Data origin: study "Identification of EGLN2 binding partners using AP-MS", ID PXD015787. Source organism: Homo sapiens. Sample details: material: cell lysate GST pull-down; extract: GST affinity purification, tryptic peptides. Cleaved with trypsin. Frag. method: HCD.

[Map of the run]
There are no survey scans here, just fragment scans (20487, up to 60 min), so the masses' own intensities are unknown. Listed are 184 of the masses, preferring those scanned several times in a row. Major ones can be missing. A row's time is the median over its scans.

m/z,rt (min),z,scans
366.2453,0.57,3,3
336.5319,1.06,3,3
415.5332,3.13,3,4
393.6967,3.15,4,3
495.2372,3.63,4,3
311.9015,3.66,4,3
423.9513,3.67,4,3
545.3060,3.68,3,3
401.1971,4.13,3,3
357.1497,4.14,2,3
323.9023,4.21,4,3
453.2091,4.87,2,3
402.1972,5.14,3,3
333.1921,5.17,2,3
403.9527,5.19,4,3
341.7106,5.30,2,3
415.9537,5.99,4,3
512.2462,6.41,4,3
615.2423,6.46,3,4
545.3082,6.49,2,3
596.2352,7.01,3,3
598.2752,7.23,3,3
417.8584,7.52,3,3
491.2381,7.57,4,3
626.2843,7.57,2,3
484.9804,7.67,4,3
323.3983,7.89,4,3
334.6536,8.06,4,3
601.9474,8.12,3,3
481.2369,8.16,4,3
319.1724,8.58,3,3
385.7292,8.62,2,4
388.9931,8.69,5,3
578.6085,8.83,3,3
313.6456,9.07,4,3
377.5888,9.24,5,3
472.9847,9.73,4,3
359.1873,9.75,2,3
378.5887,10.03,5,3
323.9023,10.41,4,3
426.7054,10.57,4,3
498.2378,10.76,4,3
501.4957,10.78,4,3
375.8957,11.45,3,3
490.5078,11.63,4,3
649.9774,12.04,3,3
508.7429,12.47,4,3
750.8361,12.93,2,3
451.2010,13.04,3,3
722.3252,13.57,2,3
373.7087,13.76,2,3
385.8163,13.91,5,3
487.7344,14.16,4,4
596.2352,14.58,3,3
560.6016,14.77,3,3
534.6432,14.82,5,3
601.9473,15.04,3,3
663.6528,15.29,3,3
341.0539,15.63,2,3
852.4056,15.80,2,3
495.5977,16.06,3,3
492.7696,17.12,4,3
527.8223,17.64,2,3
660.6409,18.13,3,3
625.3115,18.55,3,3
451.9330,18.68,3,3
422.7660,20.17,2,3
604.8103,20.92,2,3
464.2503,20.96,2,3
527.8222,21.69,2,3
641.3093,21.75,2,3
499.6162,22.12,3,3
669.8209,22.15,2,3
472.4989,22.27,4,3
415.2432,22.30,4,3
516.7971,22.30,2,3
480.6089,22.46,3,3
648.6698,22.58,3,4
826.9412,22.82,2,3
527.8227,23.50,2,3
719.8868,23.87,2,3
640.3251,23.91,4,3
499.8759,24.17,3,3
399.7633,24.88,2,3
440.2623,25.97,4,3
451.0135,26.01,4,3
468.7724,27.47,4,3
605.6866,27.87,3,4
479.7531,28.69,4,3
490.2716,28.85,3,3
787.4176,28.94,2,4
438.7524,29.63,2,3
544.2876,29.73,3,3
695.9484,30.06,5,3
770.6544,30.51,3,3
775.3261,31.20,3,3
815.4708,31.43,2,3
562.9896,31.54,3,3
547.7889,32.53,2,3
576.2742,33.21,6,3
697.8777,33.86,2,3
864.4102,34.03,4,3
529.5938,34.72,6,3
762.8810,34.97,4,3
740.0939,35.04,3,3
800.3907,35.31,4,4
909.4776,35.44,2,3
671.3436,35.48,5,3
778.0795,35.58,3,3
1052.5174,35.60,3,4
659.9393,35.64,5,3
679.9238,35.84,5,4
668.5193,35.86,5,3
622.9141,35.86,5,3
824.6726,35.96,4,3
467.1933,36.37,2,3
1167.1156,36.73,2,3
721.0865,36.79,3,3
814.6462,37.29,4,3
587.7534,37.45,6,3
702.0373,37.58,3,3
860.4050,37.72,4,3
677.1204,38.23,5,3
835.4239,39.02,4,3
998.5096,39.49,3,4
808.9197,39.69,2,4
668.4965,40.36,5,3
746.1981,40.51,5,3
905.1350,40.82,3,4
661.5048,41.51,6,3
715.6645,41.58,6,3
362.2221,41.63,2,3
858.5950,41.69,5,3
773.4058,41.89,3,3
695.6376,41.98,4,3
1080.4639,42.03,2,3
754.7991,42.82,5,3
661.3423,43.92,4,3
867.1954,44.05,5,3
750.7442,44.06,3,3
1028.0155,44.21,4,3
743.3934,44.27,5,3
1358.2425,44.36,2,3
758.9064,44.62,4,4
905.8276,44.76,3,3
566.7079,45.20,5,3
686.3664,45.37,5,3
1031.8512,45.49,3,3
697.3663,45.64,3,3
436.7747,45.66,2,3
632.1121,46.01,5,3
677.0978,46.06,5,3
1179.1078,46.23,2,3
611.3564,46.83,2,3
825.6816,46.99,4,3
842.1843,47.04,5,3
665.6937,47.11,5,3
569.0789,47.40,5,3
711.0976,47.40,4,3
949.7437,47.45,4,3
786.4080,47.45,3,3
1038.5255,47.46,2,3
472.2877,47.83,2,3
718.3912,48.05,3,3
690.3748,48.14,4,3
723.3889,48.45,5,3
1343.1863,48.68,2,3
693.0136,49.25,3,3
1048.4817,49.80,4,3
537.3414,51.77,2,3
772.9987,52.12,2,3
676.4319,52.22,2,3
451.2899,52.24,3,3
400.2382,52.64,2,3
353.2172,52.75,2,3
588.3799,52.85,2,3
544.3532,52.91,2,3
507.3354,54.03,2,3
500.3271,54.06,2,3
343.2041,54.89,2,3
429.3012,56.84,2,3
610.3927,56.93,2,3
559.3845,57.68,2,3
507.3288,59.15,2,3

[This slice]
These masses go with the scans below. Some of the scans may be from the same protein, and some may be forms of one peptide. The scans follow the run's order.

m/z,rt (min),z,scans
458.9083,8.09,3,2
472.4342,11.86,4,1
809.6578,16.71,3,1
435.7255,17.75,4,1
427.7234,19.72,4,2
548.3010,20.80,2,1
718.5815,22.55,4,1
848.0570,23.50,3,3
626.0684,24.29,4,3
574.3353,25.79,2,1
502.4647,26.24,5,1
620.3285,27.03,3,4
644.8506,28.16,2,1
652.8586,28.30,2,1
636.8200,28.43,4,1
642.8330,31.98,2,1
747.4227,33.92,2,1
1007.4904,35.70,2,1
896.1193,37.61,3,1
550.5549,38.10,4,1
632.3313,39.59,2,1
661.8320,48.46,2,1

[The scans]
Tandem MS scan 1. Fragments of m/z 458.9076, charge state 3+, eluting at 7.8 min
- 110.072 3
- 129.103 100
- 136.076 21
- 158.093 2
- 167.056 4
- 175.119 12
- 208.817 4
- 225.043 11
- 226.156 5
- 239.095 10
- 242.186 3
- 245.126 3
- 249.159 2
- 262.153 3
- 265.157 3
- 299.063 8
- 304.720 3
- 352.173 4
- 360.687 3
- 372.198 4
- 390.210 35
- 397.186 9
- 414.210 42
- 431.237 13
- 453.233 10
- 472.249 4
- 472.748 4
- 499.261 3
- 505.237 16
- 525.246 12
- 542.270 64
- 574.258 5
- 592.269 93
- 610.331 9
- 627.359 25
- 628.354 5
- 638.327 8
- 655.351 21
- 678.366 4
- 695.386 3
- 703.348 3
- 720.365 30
Explained peaks: [(158.093, "y1-NH3"), (175.119, "y1"), (242.186, "internal-LK"), (245.126, "y2-NH3"), (262.153, "y2"), (352.173, "y6-NH3++"), (360.687, "y6++"), (372.198, "y3-H2O"), (390.210, "y3"), (397.186, "b3-NH3"), (414.210, "b3"), (453.233, "parent-NH3+++"), (472.249, "y8-H2O++"), (472.748, "y8-NH3++"), (505.237, "y4"), (525.246, "b4-NH3"), (542.270, "b4"), (574.258, "y5-H2O"), (592.269, "y5"), (627.359, "a5"), (638.327, "b5-NH3"), (655.351, "b5"), (720.365, "y6")]
Candidate sequences:
1. [+43.0058]-RVDQLKSDQSR	0.90
Protein: Keratin, type II cytoskeletal 1 (KRT1, P04264) (or a close relative), a common contaminant

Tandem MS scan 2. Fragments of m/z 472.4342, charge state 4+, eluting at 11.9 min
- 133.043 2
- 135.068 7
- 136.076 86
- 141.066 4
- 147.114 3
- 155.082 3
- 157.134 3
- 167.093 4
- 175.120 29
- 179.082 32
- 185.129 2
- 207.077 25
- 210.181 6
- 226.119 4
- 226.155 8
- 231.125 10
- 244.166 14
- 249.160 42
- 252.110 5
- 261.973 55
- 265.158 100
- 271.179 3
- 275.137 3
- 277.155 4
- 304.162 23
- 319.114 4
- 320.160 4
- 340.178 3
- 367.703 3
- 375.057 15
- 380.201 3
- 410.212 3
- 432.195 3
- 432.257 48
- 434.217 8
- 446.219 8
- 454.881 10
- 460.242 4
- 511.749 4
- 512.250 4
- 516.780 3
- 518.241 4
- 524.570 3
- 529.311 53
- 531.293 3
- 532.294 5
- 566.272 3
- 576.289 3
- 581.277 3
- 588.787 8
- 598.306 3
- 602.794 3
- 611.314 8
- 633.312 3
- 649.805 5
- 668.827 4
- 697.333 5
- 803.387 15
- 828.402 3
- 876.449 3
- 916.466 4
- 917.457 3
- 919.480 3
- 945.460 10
Explained peaks: none made
Candidate sequences: not identified

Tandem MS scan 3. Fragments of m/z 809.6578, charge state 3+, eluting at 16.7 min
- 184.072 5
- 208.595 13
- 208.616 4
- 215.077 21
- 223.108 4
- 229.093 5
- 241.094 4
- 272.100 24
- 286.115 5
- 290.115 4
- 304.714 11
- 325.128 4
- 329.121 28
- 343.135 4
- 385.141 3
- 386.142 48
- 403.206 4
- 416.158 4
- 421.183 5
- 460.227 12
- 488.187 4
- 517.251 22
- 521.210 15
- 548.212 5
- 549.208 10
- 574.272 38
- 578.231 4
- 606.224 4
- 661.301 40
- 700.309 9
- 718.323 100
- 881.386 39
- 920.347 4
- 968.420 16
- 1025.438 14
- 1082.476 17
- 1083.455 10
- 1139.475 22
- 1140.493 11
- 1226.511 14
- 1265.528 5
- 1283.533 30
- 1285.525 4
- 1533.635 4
Explained peaks: [(215.077, "b3"), (229.093, "internal-GGGG"), (272.100, "b4"), (329.121, "b5"), (386.142, "b6"), (403.206, "y5"), (460.227, "y6"), (517.251, "y7"), (521.210, "a7"), (549.208, "b7"), (574.272, "y8"), (578.231, "a8"), (606.224, "b8"), (661.301, "y9"), (700.309, "y10-H2O"), (718.323, "y10"), (881.386, "y11"), (968.420, "y12"), (1025.438, "y13"), (1082.476, "y14"), (1139.475, "y15"), (1226.511, "y16"), (1265.528, "y17-H2O"), (1283.533, "y17"), (1533.635, "y19")]
Candidate sequences:
1. [+43.0058]-GGGGGGYGSGGSSYGSGGGSYGSGGGGGGGR	0.80
Protein: Keratin, type II cytoskeletal 1 (KRT1, P04264) (or a close relative), a common contaminant, if the peptide is right

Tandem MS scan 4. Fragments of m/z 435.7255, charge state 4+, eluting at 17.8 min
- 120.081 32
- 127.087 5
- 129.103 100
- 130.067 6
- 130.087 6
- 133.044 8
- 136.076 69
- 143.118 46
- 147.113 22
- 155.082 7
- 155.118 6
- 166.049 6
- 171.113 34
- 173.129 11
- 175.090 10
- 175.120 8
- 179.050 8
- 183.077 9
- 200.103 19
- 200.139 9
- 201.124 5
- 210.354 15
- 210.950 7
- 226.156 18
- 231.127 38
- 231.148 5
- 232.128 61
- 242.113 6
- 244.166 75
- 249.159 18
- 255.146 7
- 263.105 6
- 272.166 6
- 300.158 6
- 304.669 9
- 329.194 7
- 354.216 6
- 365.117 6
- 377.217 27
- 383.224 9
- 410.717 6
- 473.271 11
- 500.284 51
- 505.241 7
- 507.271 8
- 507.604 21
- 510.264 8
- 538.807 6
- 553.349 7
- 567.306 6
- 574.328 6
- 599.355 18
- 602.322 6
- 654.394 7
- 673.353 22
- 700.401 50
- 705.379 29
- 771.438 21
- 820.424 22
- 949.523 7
Explained peaks: [(120.081, "immonium F"), (129.103, "y1-H2O"), (130.087, "y1-NH3"), (147.113, "y1"), (175.090, "a2"), (226.156, "y2-H2O"), (244.166, "y2"), (354.216, "y3-H2O"), (383.224, "y10+++"), (410.717, "y7++"), (473.271, "y4"), (538.807, "y9++"), (574.328, "y10++"), (602.322, "y5"), (673.353, "y6"), (705.379, "y12++"), (820.424, "y7")]
Candidate sequences:
1. MAQFDAKKFAETQPK	0.99
Protein: Elongation factor 1-gamma (EEF1G, P26641)

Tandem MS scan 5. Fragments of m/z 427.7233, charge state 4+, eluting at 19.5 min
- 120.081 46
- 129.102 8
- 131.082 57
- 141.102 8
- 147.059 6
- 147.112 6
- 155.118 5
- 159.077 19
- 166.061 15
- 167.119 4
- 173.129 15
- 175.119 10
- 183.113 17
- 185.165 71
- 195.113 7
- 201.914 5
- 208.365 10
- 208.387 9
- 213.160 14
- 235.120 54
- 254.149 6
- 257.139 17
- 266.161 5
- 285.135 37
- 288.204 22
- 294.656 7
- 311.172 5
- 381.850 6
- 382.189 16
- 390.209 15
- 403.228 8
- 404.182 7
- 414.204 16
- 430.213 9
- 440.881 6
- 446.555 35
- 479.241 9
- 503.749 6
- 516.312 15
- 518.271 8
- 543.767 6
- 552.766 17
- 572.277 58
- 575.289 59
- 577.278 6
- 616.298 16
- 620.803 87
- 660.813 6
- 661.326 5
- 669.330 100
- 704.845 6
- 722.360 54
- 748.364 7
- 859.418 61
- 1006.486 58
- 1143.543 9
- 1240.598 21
Explained peaks: [(120.081, "immonium F"), (131.082, "internal-SA-CO"), (159.077, "internal-SA"), (167.119, "internal-PP-CO"), (175.119, "y1"), (185.165, "a2"), (195.113, "internal-PP"), (213.160, "b2"), (235.120, "internal-PH"), (257.139, "internal-HF-CO"), (285.135, "internal-HF"), (381.850, "y9+++"), (382.189, "internal-PHF"), (390.209, "y3"), (414.204, "y10+++"), (430.213, "y7++"), (446.555, "y11+++"), (479.241, "internal-PPHF"), (503.749, "y8++"), (518.271, "y4"), (572.277, "y9++"), (575.289, "y5"), (616.298, "internal-PPHFH"), (620.803, "y10++"), (660.813, "y11-NH3++"), (669.330, "y11++"), (704.845, "y12++"), (722.360, "y6"), (748.364, "y13++"), (859.418, "y7"), (1006.486, "y8"), (1143.543, "y9"), (1240.598, "y10")]
Candidate sequences:
1. VLSAPPHFHFGQTNR	0.99
Protein: Elongation factor 1-gamma (EEF1G, P26641)

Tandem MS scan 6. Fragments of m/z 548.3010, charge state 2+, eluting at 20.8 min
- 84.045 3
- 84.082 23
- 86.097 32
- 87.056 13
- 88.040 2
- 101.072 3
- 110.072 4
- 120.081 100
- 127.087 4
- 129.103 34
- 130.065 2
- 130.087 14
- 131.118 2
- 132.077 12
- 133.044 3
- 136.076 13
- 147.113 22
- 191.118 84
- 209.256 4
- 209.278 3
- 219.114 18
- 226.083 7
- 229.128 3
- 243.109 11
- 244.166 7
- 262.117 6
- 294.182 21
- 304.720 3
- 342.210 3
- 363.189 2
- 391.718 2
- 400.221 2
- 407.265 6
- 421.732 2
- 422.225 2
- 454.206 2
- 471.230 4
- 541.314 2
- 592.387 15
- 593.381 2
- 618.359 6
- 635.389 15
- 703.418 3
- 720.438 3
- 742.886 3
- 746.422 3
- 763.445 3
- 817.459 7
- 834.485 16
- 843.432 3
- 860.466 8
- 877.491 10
Explained peaks: [(84.045, "immonium Q-NH3"), (84.082, "immonium K-NH3"), (86.097, "immonium L/I"), (87.056, "immonium N"), (101.072, "immonium Q"), (120.081, "immonium F"), (129.103, "y1-H2O"), (130.087, "y1-NH3"), (147.113, "y1"), (191.118, "a2"), (219.114, "b2"), (229.128, "internal-GK[+43.0058]"), (243.109, "internal-NQ"), (262.117, "internal-FN"), (294.182, "y2"), (407.265, "y3"), (471.230, "internal-NQGK[+43.0058]"), (618.359, "y5-NH3"), (635.389, "y5"), (746.422, "y6-NH3"), (763.445, "y6"), (860.466, "y7-NH3"), (877.491, "y7")]
Candidate sequences:
1. AFNQGK[+43.0058]IFK	0.85
Protein: Elongation factor 1-gamma (EEF1G, P26641)

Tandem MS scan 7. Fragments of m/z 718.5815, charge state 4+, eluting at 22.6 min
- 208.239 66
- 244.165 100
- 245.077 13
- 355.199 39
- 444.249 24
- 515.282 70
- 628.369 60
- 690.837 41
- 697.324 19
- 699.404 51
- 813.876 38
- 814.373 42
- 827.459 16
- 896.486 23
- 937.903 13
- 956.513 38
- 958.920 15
Explained peaks: [(244.165, "y2"), (245.077, "internal-DE"), (355.199, "y3-H2O"), (444.249, "y4"), (515.282, "b4"), (628.369, "y6"), (690.837, "b13++"), (699.404, "y7"), (813.876, "b15++"), (814.373, "b15++ 13C"), (827.459, "y8"), (896.486, "b9"), (956.513, "y9")]
Candidate sequences:
1. EEKKAAAPAPEEEMDEC[+57.0215]EQALAAEPK	0.90
Protein: Elongation factor 1-gamma (EEF1G, P26641)

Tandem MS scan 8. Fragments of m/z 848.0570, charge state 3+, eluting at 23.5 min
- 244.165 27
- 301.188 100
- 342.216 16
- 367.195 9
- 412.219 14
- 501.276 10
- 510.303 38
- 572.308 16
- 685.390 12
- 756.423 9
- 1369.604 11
Explained peaks: [(244.165, "y2"), (342.216, "b4"), (412.219, "y3-H2O"), (501.276, "y4"), (510.303, "b6"), (572.308, "y5"), (685.390, "y6"), (756.423, "y7"), (1369.604, "b13")]
Candidate sequences:
1. KAAAPAPEEEMDEC[+57.0215]EQALAAE[+57.0215]PK	0.25
2. KAAAPAPEEEMDEC[+57.0215]EQALAAEPK[+57.0215]	0.15
Protein: Elongation factor 1-gamma (EEF1G, P26641), if the peptide is right

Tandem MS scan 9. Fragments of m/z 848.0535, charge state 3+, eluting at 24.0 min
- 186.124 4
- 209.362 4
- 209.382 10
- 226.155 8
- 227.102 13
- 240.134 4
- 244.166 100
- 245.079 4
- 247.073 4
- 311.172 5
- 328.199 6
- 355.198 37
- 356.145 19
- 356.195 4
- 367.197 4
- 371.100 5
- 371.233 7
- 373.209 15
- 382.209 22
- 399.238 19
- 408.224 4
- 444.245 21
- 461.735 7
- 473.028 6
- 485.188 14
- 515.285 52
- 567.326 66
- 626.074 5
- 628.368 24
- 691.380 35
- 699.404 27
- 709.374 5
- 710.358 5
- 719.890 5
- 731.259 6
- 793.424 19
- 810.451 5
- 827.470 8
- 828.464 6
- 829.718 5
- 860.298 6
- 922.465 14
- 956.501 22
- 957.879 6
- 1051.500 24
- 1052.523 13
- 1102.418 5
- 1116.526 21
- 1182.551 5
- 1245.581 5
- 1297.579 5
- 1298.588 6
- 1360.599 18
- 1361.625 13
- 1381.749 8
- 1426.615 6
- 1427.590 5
Against scan 7, the neutral mass is about 329.16 Da lighter. Shared peaks include scan 7's y2, y4, y6, y7, y8 and y9. Shifted by that mass: that scan's b4 to 186.124 (b1 here), b9 to 567.326 (b6 here).
Explained peaks: [(186.124, "b1"), (226.155, "y2-H2O"), (227.102, "internal-PE"), (240.134, "b2-NH3"), (244.166, "y2"), (245.079, "internal-DE"), (247.073, "internal-MD"), (311.172, "b3-NH3"), (328.199, "b3"), (355.198, "y3-H2O"), (356.145, "internal-PEE"), (373.209, "y3"), (382.209, "b4-NH3"), (399.238, "b4"), (444.245, "y4"), (461.735, "b9++"), (485.188, "internal-PEEE"), (515.285, "y5"), (567.326, "b6"), (628.368, "y6"), (699.404, "y7"), (731.259, "internal-PEEEMD"), (793.424, "b8"), (827.470, "y8"), (922.465, "b9"), (956.501, "y9"), (1051.500, "b10"), (1116.526, "y10"), (1182.551, "b11"), (1245.581, "y11"), (1297.579, "b12"), (1298.588, "b12 13C"), (1360.599, "y12"), (1426.615, "b13")]
Candidate sequences:
1. [+57.0215]-KAAAPAPEEEMDEC[+57.0215]EQALAAEPK	0.75
2. K[+57.0215]AAAPAPEEEMDEC[+57.0215]EQALAAEPK	0.15
Protein: Elongation factor 1-gamma (EEF1G, P26641)

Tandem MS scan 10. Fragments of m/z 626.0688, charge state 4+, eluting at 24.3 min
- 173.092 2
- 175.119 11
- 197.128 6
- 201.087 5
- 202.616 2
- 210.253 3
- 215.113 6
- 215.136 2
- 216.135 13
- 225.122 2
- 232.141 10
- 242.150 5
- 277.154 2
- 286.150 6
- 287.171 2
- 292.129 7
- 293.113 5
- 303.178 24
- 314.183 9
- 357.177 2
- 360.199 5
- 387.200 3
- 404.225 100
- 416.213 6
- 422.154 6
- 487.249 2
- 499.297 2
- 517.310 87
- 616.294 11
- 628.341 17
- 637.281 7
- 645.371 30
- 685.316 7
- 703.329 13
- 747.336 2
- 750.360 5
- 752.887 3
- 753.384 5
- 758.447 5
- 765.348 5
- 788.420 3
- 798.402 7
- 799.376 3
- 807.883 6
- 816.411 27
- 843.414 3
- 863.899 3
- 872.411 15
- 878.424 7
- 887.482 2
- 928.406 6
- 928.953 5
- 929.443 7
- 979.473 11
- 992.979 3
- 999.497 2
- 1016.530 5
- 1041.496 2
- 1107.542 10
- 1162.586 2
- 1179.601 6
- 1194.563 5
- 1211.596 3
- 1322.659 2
Explained peaks: [(173.092, "internal-TA"), (175.119, "y1"), (201.087, "internal-AE"), (202.616, "y4++"), (215.113, "y2-NH3"), (216.135, "b2"), (232.141, "y2"), (242.150, "internal-LQ"), (277.154, "internal-LY"), (286.150, "y3-NH3"), (287.171, "b3"), (292.129, "internal-YQ"), (293.113, "internal-YE"), (303.178, "y3"), (314.183, "y6-H2O++"), (387.200, "y4-NH3"), (404.225, "y4"), (416.213, "b4"), (422.154, "internal-YEE"), (487.249, "b5"), (499.297, "y5-H2O"), (517.310, "y5"), (616.294, "b6"), (628.341, "y6-NH3"), (645.371, "y6"), (685.316, "b7-H2O"), (703.329, "b7"), (752.887, "y13-H2O++"), (753.384, "y13-NH3++"), (758.447, "y7"), (788.420, "a8"), (798.402, "b8-H2O"), (799.376, "b8-NH3"), (807.883, "b14++"), (816.411, "b8"), (843.414, "y14++"), (863.899, "b15-NH3++"), (872.411, "b15++"), (887.482, "y8"), (928.953, "b16++"), (979.473, "b9"), (992.979, "b17++"), (999.497, "y9-NH3"), (1016.530, "y9"), (1107.542, "b10"), (1162.586, "y10-NH3"), (1179.601, "y10"), (1194.563, "b11"), (1322.659, "b12")]
Candidate sequences:
1. SKAEAESLYQSKYEELQITAGR	0.99
Protein: Keratin, type II cytoskeletal 1 (KRT1, P04264) (or a close relative), a common contaminant

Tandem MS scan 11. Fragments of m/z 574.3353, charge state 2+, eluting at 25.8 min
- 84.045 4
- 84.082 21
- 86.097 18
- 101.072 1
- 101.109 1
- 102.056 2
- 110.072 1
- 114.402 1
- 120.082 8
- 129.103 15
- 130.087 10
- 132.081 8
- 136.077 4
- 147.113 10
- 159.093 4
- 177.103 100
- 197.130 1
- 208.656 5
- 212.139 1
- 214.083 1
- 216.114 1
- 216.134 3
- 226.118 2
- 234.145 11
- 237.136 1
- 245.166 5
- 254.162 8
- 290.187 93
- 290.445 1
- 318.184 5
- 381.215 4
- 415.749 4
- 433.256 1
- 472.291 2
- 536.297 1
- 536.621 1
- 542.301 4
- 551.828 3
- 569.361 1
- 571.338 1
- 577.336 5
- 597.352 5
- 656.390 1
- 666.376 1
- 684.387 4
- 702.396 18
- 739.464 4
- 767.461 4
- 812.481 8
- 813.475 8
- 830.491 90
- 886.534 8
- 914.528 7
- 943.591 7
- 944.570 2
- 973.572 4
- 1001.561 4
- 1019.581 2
Explained peaks: [(84.082, "immonium K-NH3"), (86.097, "immonium L/I"), (101.109, "immonium K"), (120.082, "immonium F"), (129.103, "y1-H2O"), (130.087, "y1-NH3"), (147.113, "y1"), (177.103, "a1"), (197.130, "internal-PV"), (216.134, "y2-H2O"), (234.145, "y2"), (254.162, "internal-PR"), (290.187, "a2"), (318.184, "b2"), (381.215, "y3"), (415.749, "y7++"), (472.291, "y8++"), (571.338, "b4"), (577.336, "y5"), (597.352, "internal-PRPVF"), (684.387, "internal-PRPVFS"), (739.464, "a6"), (767.461, "b6"), (812.481, "y7-H2O"), (830.491, "y7"), (886.534, "a7"), (914.528, "b7"), (973.572, "a8"), (1001.561, "b8")]
Candidate sequences:
1. [+57.0215]-FLPRPVFSK	0.80
Protein: Glutathione S-transferase Mu 1 (GSTM1, P09488), if the peptide is right

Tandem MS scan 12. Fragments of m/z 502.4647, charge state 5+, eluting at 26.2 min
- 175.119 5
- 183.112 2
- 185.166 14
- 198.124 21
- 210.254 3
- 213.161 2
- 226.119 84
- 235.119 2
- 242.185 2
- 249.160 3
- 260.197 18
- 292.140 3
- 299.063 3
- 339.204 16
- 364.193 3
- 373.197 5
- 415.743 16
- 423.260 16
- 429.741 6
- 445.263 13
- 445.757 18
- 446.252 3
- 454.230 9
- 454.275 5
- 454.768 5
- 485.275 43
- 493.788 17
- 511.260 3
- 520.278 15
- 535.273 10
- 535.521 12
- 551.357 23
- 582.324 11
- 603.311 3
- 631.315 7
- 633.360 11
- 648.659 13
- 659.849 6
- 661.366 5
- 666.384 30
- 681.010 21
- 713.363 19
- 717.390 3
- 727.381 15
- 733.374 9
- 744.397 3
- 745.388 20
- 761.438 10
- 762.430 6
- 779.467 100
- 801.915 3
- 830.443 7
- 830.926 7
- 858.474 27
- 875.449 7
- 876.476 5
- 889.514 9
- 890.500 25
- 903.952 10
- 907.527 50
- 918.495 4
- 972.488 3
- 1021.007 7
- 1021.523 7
Against scan 5, the neutral mass is about 800.42 Da heavier. The peaks in common include that scan's b2 and y1. Shifted by that mass, divided by the ion's charge: that scan's y9++ to 972.488 (y15++ here), y9+++ to 648.659 (y15+++ here), y10++ to 1021.007 (y16++ here), y10+++ to 681.010 (y16+++ here), y11+++ to 713.363 (y17+++ here).
Explained peaks: [(175.119, "y1"), (185.166, "a2"), (213.161, "b2"), (373.197, "y6-NH3++"), (648.659, "y15+++"), (659.849, "y11++"), (661.366, "y5"), (681.010, "y16+++"), (713.363, "y17+++"), (733.374, "y12++"), (744.397, "y6-H2O"), (745.388, "y6-NH3"), (801.915, "y13++"), (875.449, "y14++"), (972.488, "y15++"), (1021.007, "y16++")]
Candidate sequences:
1. VLSAPPH[+57.0215]FHFGQTNRTPEFLR	0.55
2. VLSAPPHFH[+57.0215]FGQTNRTPEFLR	0.10
3. [+57.0215]-VLSAPPHFHFGQTNRTPEFLR	0.05
Protein: Elongation factor 1-gamma (EEF1G, P26641), if the peptide is right

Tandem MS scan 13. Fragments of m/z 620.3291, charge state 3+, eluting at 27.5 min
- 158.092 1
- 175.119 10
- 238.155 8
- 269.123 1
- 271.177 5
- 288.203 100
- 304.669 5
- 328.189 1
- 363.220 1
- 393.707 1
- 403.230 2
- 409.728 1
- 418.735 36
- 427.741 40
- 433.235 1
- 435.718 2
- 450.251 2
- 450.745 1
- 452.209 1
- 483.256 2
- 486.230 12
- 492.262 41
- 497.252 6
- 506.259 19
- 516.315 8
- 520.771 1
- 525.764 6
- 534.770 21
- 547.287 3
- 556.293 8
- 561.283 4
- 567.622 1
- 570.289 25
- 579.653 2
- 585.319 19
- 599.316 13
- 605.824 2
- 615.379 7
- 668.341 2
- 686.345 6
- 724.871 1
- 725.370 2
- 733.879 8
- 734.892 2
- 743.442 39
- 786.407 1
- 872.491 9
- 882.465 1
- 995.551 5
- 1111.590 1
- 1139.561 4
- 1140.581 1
Explained peaks: none made
Candidate sequences: none found

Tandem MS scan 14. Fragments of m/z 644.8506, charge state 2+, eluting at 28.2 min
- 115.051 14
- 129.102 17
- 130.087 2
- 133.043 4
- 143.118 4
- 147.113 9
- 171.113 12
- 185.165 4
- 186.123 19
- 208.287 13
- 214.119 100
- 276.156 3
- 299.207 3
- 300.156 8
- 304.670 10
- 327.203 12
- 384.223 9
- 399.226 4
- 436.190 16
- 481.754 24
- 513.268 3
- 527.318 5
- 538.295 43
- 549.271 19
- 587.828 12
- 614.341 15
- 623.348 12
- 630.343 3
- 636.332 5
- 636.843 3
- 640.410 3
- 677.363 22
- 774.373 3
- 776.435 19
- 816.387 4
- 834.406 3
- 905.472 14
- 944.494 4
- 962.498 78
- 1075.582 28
Explained peaks: [(115.051, "b1"), (129.102, "y1-H2O"), (130.087, "y1-NH3"), (133.043, "immonium C(cam)"), (143.118, "internal-LG-CO"), (147.113, "y1"), (171.113, "internal-LG"), (186.123, "a2"), (214.119, "b2"), (276.156, "y2"), (299.207, "a3"), (300.156, "internal-LGE"), (327.203, "b3"), (384.223, "b4"), (399.226, "internal-VLGE"), (436.190, "y3"), (481.754, "y8++"), (513.268, "b5"), (538.295, "y9++"), (549.271, "y4"), (587.828, "y10++"), (636.332, "parent-NH3++"), (677.363, "y5"), (776.435, "y6"), (905.472, "y7"), (944.494, "y8-H2O"), (962.498, "y8"), (1075.582, "y9")]
Candidate sequences:
1. [+43.0058]-AVLGEVKLC[+57.0215]EK	0.90
Protein: Elongation factor 1-gamma (EEF1G, P26641)

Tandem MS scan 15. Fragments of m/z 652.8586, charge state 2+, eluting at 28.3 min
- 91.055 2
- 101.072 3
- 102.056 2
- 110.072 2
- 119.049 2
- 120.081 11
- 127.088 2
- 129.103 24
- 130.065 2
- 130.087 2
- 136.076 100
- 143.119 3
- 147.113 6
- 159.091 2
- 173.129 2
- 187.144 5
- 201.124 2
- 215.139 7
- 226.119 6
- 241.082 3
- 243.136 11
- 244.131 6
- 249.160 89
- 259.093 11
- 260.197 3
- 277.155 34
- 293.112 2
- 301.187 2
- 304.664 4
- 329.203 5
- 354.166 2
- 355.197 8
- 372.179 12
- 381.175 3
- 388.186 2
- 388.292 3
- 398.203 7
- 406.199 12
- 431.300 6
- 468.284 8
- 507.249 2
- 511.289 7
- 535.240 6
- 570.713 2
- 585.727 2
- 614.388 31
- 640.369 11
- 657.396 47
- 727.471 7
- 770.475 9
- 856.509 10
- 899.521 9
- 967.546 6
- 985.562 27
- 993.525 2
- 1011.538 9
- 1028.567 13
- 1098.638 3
Explained peaks: [(102.056, "immonium E"), (129.103, "y1-H2O"), (130.087, "y1-NH3"), (136.076, "immonium Y"), (147.113, "y1"), (215.139, "internal-LE-CO"), (241.082, "internal-EE-H2O"), (243.136, "internal-LE"), (249.160, "a2"), (259.093, "internal-EE"), (260.197, "y2"), (277.155, "b2"), (329.203, "y5++"), (354.166, "internal-LEE-H2O"), (372.179, "internal-LEE"), (388.186, "b3-H2O"), (398.203, "internal-PEK[+43.0058]"), (406.199, "b3"), (431.300, "y3"), (507.249, "a4"), (511.289, "internal-LPEK[+43.0058]"), (535.240, "b4"), (640.369, "y5-NH3"), (657.396, "y5"), (770.475, "y6"), (899.521, "y7"), (1011.538, "y8-NH3"), (1028.567, "y8")]
Candidate sequences:
1. YLEELPEK[+43.0058]LK	0.90
Protein: Glutathione S-transferase Mu 1 (GSTM1, P09488) (or a close relative)

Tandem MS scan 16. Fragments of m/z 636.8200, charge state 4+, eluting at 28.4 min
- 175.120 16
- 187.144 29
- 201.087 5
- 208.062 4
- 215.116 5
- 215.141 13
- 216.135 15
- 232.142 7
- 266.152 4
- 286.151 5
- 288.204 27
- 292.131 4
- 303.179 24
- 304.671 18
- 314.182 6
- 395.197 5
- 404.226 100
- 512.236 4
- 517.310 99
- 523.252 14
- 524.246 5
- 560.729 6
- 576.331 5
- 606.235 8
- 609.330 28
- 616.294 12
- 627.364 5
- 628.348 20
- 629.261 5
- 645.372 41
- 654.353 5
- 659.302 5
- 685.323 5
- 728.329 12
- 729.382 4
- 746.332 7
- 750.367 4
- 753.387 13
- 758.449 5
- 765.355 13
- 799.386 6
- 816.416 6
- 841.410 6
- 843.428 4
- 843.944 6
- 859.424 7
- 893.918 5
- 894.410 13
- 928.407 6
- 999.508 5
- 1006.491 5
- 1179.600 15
Explained peaks: [(175.120, "y1"), (187.144, "internal-IT-CO"), (201.087, "internal-AE"), (215.116, "y2-NH3"), (215.141, "internal-IT"), (216.135, "internal-SK"), (232.142, "y2"), (286.151, "y3-NH3"), (292.131, "internal-YQ"), (303.179, "y3"), (314.182, "y6-H2O++"), (404.226, "y4"), (517.310, "y5"), (627.364, "y6-H2O"), (628.348, "y6-NH3"), (645.372, "y6"), (654.353, "y11++"), (659.302, "b6"), (728.329, "b7-H2O"), (746.332, "b7"), (753.387, "y13-NH3++"), (758.449, "y7"), (841.410, "b8-H2O"), (843.428, "y14++"), (859.424, "b8"), (893.918, "b15++"), (999.508, "y9-NH3"), (1179.600, "y10")]
Candidate sequences:
1. [+43.0058]-SKAEAESLYQSKYEELQITAGR	0.30
Protein: Keratin, type II cytoskeletal 1 (KRT1, P04264) (or a close relative), a common contaminant, if the peptide is right

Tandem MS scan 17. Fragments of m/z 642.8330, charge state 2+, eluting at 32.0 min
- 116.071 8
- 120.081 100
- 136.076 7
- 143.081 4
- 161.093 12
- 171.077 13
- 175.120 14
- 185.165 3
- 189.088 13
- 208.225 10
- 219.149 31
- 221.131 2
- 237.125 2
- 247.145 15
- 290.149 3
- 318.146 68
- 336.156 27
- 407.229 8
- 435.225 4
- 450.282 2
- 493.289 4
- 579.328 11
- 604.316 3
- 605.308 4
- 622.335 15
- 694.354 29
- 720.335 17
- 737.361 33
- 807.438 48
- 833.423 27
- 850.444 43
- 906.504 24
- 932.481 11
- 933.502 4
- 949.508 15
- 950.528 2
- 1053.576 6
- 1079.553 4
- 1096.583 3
Explained peaks: [(120.081, "immonium F"), (161.093, "a2"), (171.077, "b2-H2O"), (175.120, "y1"), (189.088, "b2"), (219.149, "internal-FV-CO"), (247.145, "internal-FV"), (318.146, "b3-H2O"), (336.156, "b3"), (407.229, "a4"), (435.225, "b4"), (493.289, "y3"), (605.308, "y4-NH3"), (622.335, "y4"), (720.335, "y5-NH3"), (737.361, "y5"), (833.423, "y6-NH3"), (850.444, "y6"), (932.481, "y7-NH3"), (949.508, "y7"), (1079.553, "y8-NH3"), (1096.583, "y8")]
Candidate sequences:
1. STFVLDEFK[+43.0058]R	0.85
Protein: Elongation factor 1-gamma (EEF1G, P26641)

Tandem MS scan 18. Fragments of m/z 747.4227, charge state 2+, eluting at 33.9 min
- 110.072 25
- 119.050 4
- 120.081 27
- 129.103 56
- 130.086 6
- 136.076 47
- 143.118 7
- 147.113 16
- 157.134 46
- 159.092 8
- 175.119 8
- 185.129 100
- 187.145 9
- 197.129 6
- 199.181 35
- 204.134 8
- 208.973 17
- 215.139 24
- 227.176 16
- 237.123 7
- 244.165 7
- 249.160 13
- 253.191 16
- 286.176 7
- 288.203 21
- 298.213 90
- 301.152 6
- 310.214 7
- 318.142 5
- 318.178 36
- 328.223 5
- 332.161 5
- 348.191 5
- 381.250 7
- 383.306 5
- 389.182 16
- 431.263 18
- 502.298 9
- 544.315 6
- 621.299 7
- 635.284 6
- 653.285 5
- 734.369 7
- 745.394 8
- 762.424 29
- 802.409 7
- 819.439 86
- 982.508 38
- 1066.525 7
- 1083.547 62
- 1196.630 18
Explained peaks: [(129.103, "y1-H2O"), (130.086, "y1-NH3"), (136.076, "immonium Y"), (147.113, "y1"), (157.134, "a2"), (185.129, "b2"), (187.145, "internal-IT-CO"), (197.129, "internal-IT-H2O"), (199.181, "internal-LL-CO"), (204.134, "y2"), (215.139, "internal-IT"), (227.176, "internal-LL"), (298.213, "b3"), (301.152, "y3-NH3"), (310.214, "internal-LIT-H2O"), (318.178, "y3"), (328.223, "internal-LIT"), (332.161, "internal-PYA"), (348.191, "internal-YAI"), (389.182, "internal-GPYA"), (431.263, "y4"), (502.298, "y5"), (745.394, "y7-NH3"), (762.424, "y7"), (802.409, "y8-NH3"), (819.439, "y8"), (982.508, "y9"), (1066.525, "y10-NH3"), (1083.547, "y10"), (1196.630, "y11")]
Candidate sequences:
1. ALLITYGPYAINGK	0.99
Protein: Methyltransferase-like 26 (METTL26, Q96S19)

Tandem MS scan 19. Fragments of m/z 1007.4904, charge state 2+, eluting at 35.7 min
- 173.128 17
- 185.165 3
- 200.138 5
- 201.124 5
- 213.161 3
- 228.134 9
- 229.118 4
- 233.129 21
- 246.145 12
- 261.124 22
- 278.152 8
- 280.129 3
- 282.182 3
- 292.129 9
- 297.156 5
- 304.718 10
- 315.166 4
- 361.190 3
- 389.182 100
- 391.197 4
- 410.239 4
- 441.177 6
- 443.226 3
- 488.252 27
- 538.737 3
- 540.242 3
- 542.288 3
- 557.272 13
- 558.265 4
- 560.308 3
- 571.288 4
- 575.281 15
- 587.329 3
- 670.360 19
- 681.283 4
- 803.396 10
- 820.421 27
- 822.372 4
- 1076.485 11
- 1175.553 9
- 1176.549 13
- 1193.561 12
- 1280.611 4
Explained peaks: none made
Candidate sequences: unassigned

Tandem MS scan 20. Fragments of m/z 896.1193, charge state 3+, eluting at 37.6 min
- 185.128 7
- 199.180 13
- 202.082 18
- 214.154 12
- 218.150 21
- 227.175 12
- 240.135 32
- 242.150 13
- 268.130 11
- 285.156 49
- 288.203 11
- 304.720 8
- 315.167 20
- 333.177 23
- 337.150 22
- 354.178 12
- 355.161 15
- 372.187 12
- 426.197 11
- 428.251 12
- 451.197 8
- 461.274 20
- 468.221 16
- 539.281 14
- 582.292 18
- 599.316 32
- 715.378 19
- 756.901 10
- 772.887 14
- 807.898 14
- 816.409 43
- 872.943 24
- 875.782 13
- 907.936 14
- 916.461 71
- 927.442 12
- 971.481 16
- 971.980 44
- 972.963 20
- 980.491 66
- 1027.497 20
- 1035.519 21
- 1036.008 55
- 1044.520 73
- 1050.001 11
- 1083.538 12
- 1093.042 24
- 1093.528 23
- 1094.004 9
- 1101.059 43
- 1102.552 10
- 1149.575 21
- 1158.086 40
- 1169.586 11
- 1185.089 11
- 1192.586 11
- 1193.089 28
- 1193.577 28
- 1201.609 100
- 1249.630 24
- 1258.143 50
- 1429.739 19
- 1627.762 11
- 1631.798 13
Explained peaks: [(185.128, "internal-AL"), (202.082, "internal-SN"), (214.154, "internal-LQ-CO"), (218.150, "y2"), (242.150, "internal-LQ"), (268.130, "b2-NH3"), (285.156, "b2"), (315.167, "y3-H2O"), (333.177, "y3"), (354.178, "b3-H2O"), (355.161, "b3-NH3"), (372.187, "b3"), (428.251, "internal-ISNL"), (461.274, "y4"), (468.221, "b4-H2O"), (582.292, "b5-NH3"), (599.316, "b5"), (715.378, "y13++"), (772.887, "y14++"), (807.898, "y15-NH3++"), (816.409, "y15++"), (872.943, "y16++"), (916.461, "y17++"), (971.481, "y18-H2O++"), (971.980, "y18-NH3++"), (980.491, "y18++"), (1035.519, "y19-H2O++"), (1036.008, "y19-NH3++"), (1044.520, "y19++"), (1101.059, "y20++"), (1149.575, "y21-NH3++"), (1158.086, "y21++"), (1192.586, "y22-H2O++"), (1193.089, "y22-NH3++"), (1201.609, "y22++"), (1249.630, "y23-NH3++"), (1258.143, "y23++"), (1429.739, "y13"), (1631.798, "y15")]
Candidate sequences:
1. [+43.0058]-QISNLQQSISDAEQRGENALKDAK	0.80
Protein: Keratin, type II cytoskeletal 1 (KRT1, P04264) (or a close relative), a common contaminant, if the peptide is right

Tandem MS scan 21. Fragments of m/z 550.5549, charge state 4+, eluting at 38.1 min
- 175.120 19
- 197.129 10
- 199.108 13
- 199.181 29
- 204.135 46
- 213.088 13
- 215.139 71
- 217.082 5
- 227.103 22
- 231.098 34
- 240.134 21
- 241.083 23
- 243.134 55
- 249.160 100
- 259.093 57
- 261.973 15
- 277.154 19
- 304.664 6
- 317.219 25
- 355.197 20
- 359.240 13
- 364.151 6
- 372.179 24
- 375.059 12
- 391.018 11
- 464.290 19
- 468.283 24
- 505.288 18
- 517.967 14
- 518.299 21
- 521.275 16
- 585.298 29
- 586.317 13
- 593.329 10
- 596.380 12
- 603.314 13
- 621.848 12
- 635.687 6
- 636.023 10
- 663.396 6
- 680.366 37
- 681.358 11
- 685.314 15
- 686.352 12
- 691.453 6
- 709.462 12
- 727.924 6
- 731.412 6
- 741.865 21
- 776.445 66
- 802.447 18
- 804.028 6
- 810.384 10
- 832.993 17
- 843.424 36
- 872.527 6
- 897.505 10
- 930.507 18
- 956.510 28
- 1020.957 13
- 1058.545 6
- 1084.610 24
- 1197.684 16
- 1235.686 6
Explained peaks: [(204.135, "y2"), (249.160, "a2"), (277.154, "b2"), (317.219, "y3"), (355.197, "internal-PEK"), (364.151, "internal-SEF"), (372.179, "internal-LEE"), (464.290, "y4"), (468.283, "internal-LPEK"), (517.967, "y13+++"), (518.299, "y13+++ 13C"), (593.329, "y5"), (596.380, "internal-PEKLK"), (663.396, "y11++"), (680.366, "y6"), (709.462, "internal-PEKLKL"), (727.924, "y12++"), (776.445, "y13++"), (832.993, "y14++"), (843.424, "y7"), (897.505, "y15++"), (956.510, "y8"), (1084.610, "y9"), (1197.684, "y10")]
Candidate sequences:
1. YLEELPEKLKLYSEFLGK	0.99
Protein: Glutathione S-transferase Mu 1 (GSTM1, P09488) (or a close relative)

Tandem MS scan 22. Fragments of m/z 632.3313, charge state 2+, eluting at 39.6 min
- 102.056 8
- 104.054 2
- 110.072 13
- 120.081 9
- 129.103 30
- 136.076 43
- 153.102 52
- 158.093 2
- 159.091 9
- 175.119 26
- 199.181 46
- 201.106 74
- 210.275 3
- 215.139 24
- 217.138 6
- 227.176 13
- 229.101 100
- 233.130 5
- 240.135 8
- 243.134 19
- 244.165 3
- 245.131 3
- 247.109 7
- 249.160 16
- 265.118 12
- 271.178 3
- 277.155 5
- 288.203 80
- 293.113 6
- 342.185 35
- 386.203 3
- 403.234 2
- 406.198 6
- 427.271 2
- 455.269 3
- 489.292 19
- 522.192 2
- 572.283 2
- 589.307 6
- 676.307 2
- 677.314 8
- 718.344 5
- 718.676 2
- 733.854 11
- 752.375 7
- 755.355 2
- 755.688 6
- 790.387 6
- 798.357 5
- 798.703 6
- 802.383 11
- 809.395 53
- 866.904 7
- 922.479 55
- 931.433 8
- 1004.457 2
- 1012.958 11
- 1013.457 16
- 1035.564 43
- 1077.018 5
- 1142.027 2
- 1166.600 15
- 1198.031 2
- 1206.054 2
Explained peaks: [(104.054, "immonium M"), (136.076, "immonium Y"), (158.093, "y1-NH3"), (159.091, "immonium W"), (175.119, "y1"), (199.181, "internal-IL-CO"), (201.106, "a2"), (217.138, "internal-MI-CO"), (227.176, "internal-IL"), (229.101, "b2"), (245.131, "internal-MI"), (271.178, "y2-NH3"), (288.203, "y2"), (342.185, "b3"), (386.203, "y3-NH3"), (403.234, "y3"), (455.269, "b4"), (572.283, "y4-NH3"), (589.307, "y4"), (752.375, "y5"), (809.395, "y6"), (922.479, "y7"), (1035.564, "y8"), (1166.600, "y9")]
Candidate sequences:
1. PMILGYWDIR	0.99
Protein: Glutathione S-transferase Mu 1 (GSTM1, P09488)

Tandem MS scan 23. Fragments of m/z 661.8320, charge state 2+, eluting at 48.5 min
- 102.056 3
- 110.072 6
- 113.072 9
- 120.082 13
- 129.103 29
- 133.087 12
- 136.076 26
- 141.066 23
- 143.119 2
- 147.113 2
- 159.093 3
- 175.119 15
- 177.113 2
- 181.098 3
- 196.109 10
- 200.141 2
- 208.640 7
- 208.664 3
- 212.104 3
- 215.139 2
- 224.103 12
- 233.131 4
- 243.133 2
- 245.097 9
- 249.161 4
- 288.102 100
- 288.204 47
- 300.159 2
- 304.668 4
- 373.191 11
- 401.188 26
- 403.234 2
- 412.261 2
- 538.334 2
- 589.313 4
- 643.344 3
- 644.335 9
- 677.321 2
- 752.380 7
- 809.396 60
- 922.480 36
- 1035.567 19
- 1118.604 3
Compared with scan 22, the neutral mass is about 59.00 Da heavier. Shared peaks include scan 22's y1, y2, y3, y4, y5, y6, y7 and y8. Moved by the same mass: that scan's b2 to 288.102, b3 to 401.188.
Explained peaks: [(113.072, "a1"), (136.076, "immonium Y"), (141.066, "b1"), (159.093, "immonium W"), (175.119, "y1"), (224.103, "b2-CH4SO"), (288.102, "b2"), (288.204, "y2"), (373.191, "a3"), (401.188, "b3"), (403.234, "y3"), (589.313, "y4"), (752.380, "y5"), (809.396, "y6"), (922.480, "y7"), (1035.567, "y8"), (1118.604, "y9-CH4SO")]
Candidate sequences:
1. [+43.0058]-PM[+15.9949]ILGYWDIR	0.85
Protein: Glutathione S-transferase Mu 1 (GSTM1, P09488)

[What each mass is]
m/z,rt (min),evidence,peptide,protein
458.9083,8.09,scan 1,[+43.0058]-RVDQLKSDQSR,"KRT1 (or a close relative), a contaminant"
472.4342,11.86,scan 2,no label,-
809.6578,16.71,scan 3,[+43.0058]-GGGGGGYGSGGSSYGSGGGSYGSGGGGGGGR (uncertain),"KRT1 (or a close relative), a contaminant, if the peptide is right"
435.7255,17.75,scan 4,MAQFDAKKFAETQPK,EEF1G
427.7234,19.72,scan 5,VLSAPPHFHFGQTNR,EEF1G
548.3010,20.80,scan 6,AFNQGK[+43.0058]IFK,EEF1G
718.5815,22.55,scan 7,EEKKAAAPAPEEEMDEC[+57.0215]EQALAAEPK,EEF1G
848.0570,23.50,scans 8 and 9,[+57.0215]-KAAAPAPEEEMDEC[+57.0215]EQALAAEPK (site uncertain),EEF1G
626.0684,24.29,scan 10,SKAEAESLYQSKYEELQITAGR,"KRT1 (or a close relative), a contaminant"
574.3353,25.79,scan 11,[+57.0215]-FLPRPVFSK (uncertain),"GSTM1, if the peptide is right"
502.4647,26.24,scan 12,VLSAPPH[+57.0215]FHFGQTNRTPEFLR (uncertain),"EEF1G, if the peptide is right"
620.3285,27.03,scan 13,no label,-
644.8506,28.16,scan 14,[+43.0058]-AVLGEVKLC[+57.0215]EK,EEF1G
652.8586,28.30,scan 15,YLEELPEK[+43.0058]LK,GSTM1 (or a close relative)
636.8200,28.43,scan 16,[+43.0058]-SKAEAESLYQSKYEELQITAGR (only a guess),"KRT1 (or a close relative), a contaminant, if the peptide is right"
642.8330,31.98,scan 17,STFVLDEFK[+43.0058]R,EEF1G
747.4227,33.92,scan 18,ALLITYGPYAINGK,METTL26
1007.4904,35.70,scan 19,no label,-
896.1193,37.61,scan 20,[+43.0058]-QISNLQQSISDAEQRGENALKDAK (uncertain),"KRT1 (or a close relative), a contaminant, if the peptide is right"
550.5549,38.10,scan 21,YLEELPEKLKLYSEFLGK,GSTM1 (or a close relative)
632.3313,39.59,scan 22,PMILGYWDIR,GSTM1
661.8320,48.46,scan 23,[+43.0058]-PM[+15.9949]ILGYWDIR,GSTM1

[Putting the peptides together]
- Scans 1 and 10: 2 peptides of Keratin, type II cytoskeletal 1 (KRT1, P04264), a common contaminant. These scans cover residues 241-251 and 365-386 of its 644 residues. Scans 3, 16 and 20 may belong here too.
- Scans 4, 5, 6, 7, 9, 14 and 17: 7 peptides of Elongation factor 1-gamma (EEF1G, P26641). These scans cover residues 31-45, 202-227, 250-275, 286-295 and 429-437 of its 437 residues. Scans 8 and 12 may belong here too.
- Scans 15, 21, 22 and 23: 3 peptides of Glutathione S-transferase Mu 1 (GSTM1, P09488). These scans cover residues 2-11 and 127-144 of its 218 residues. 2 of the peptides could also come from a close relative. Scan 11 may belong here too.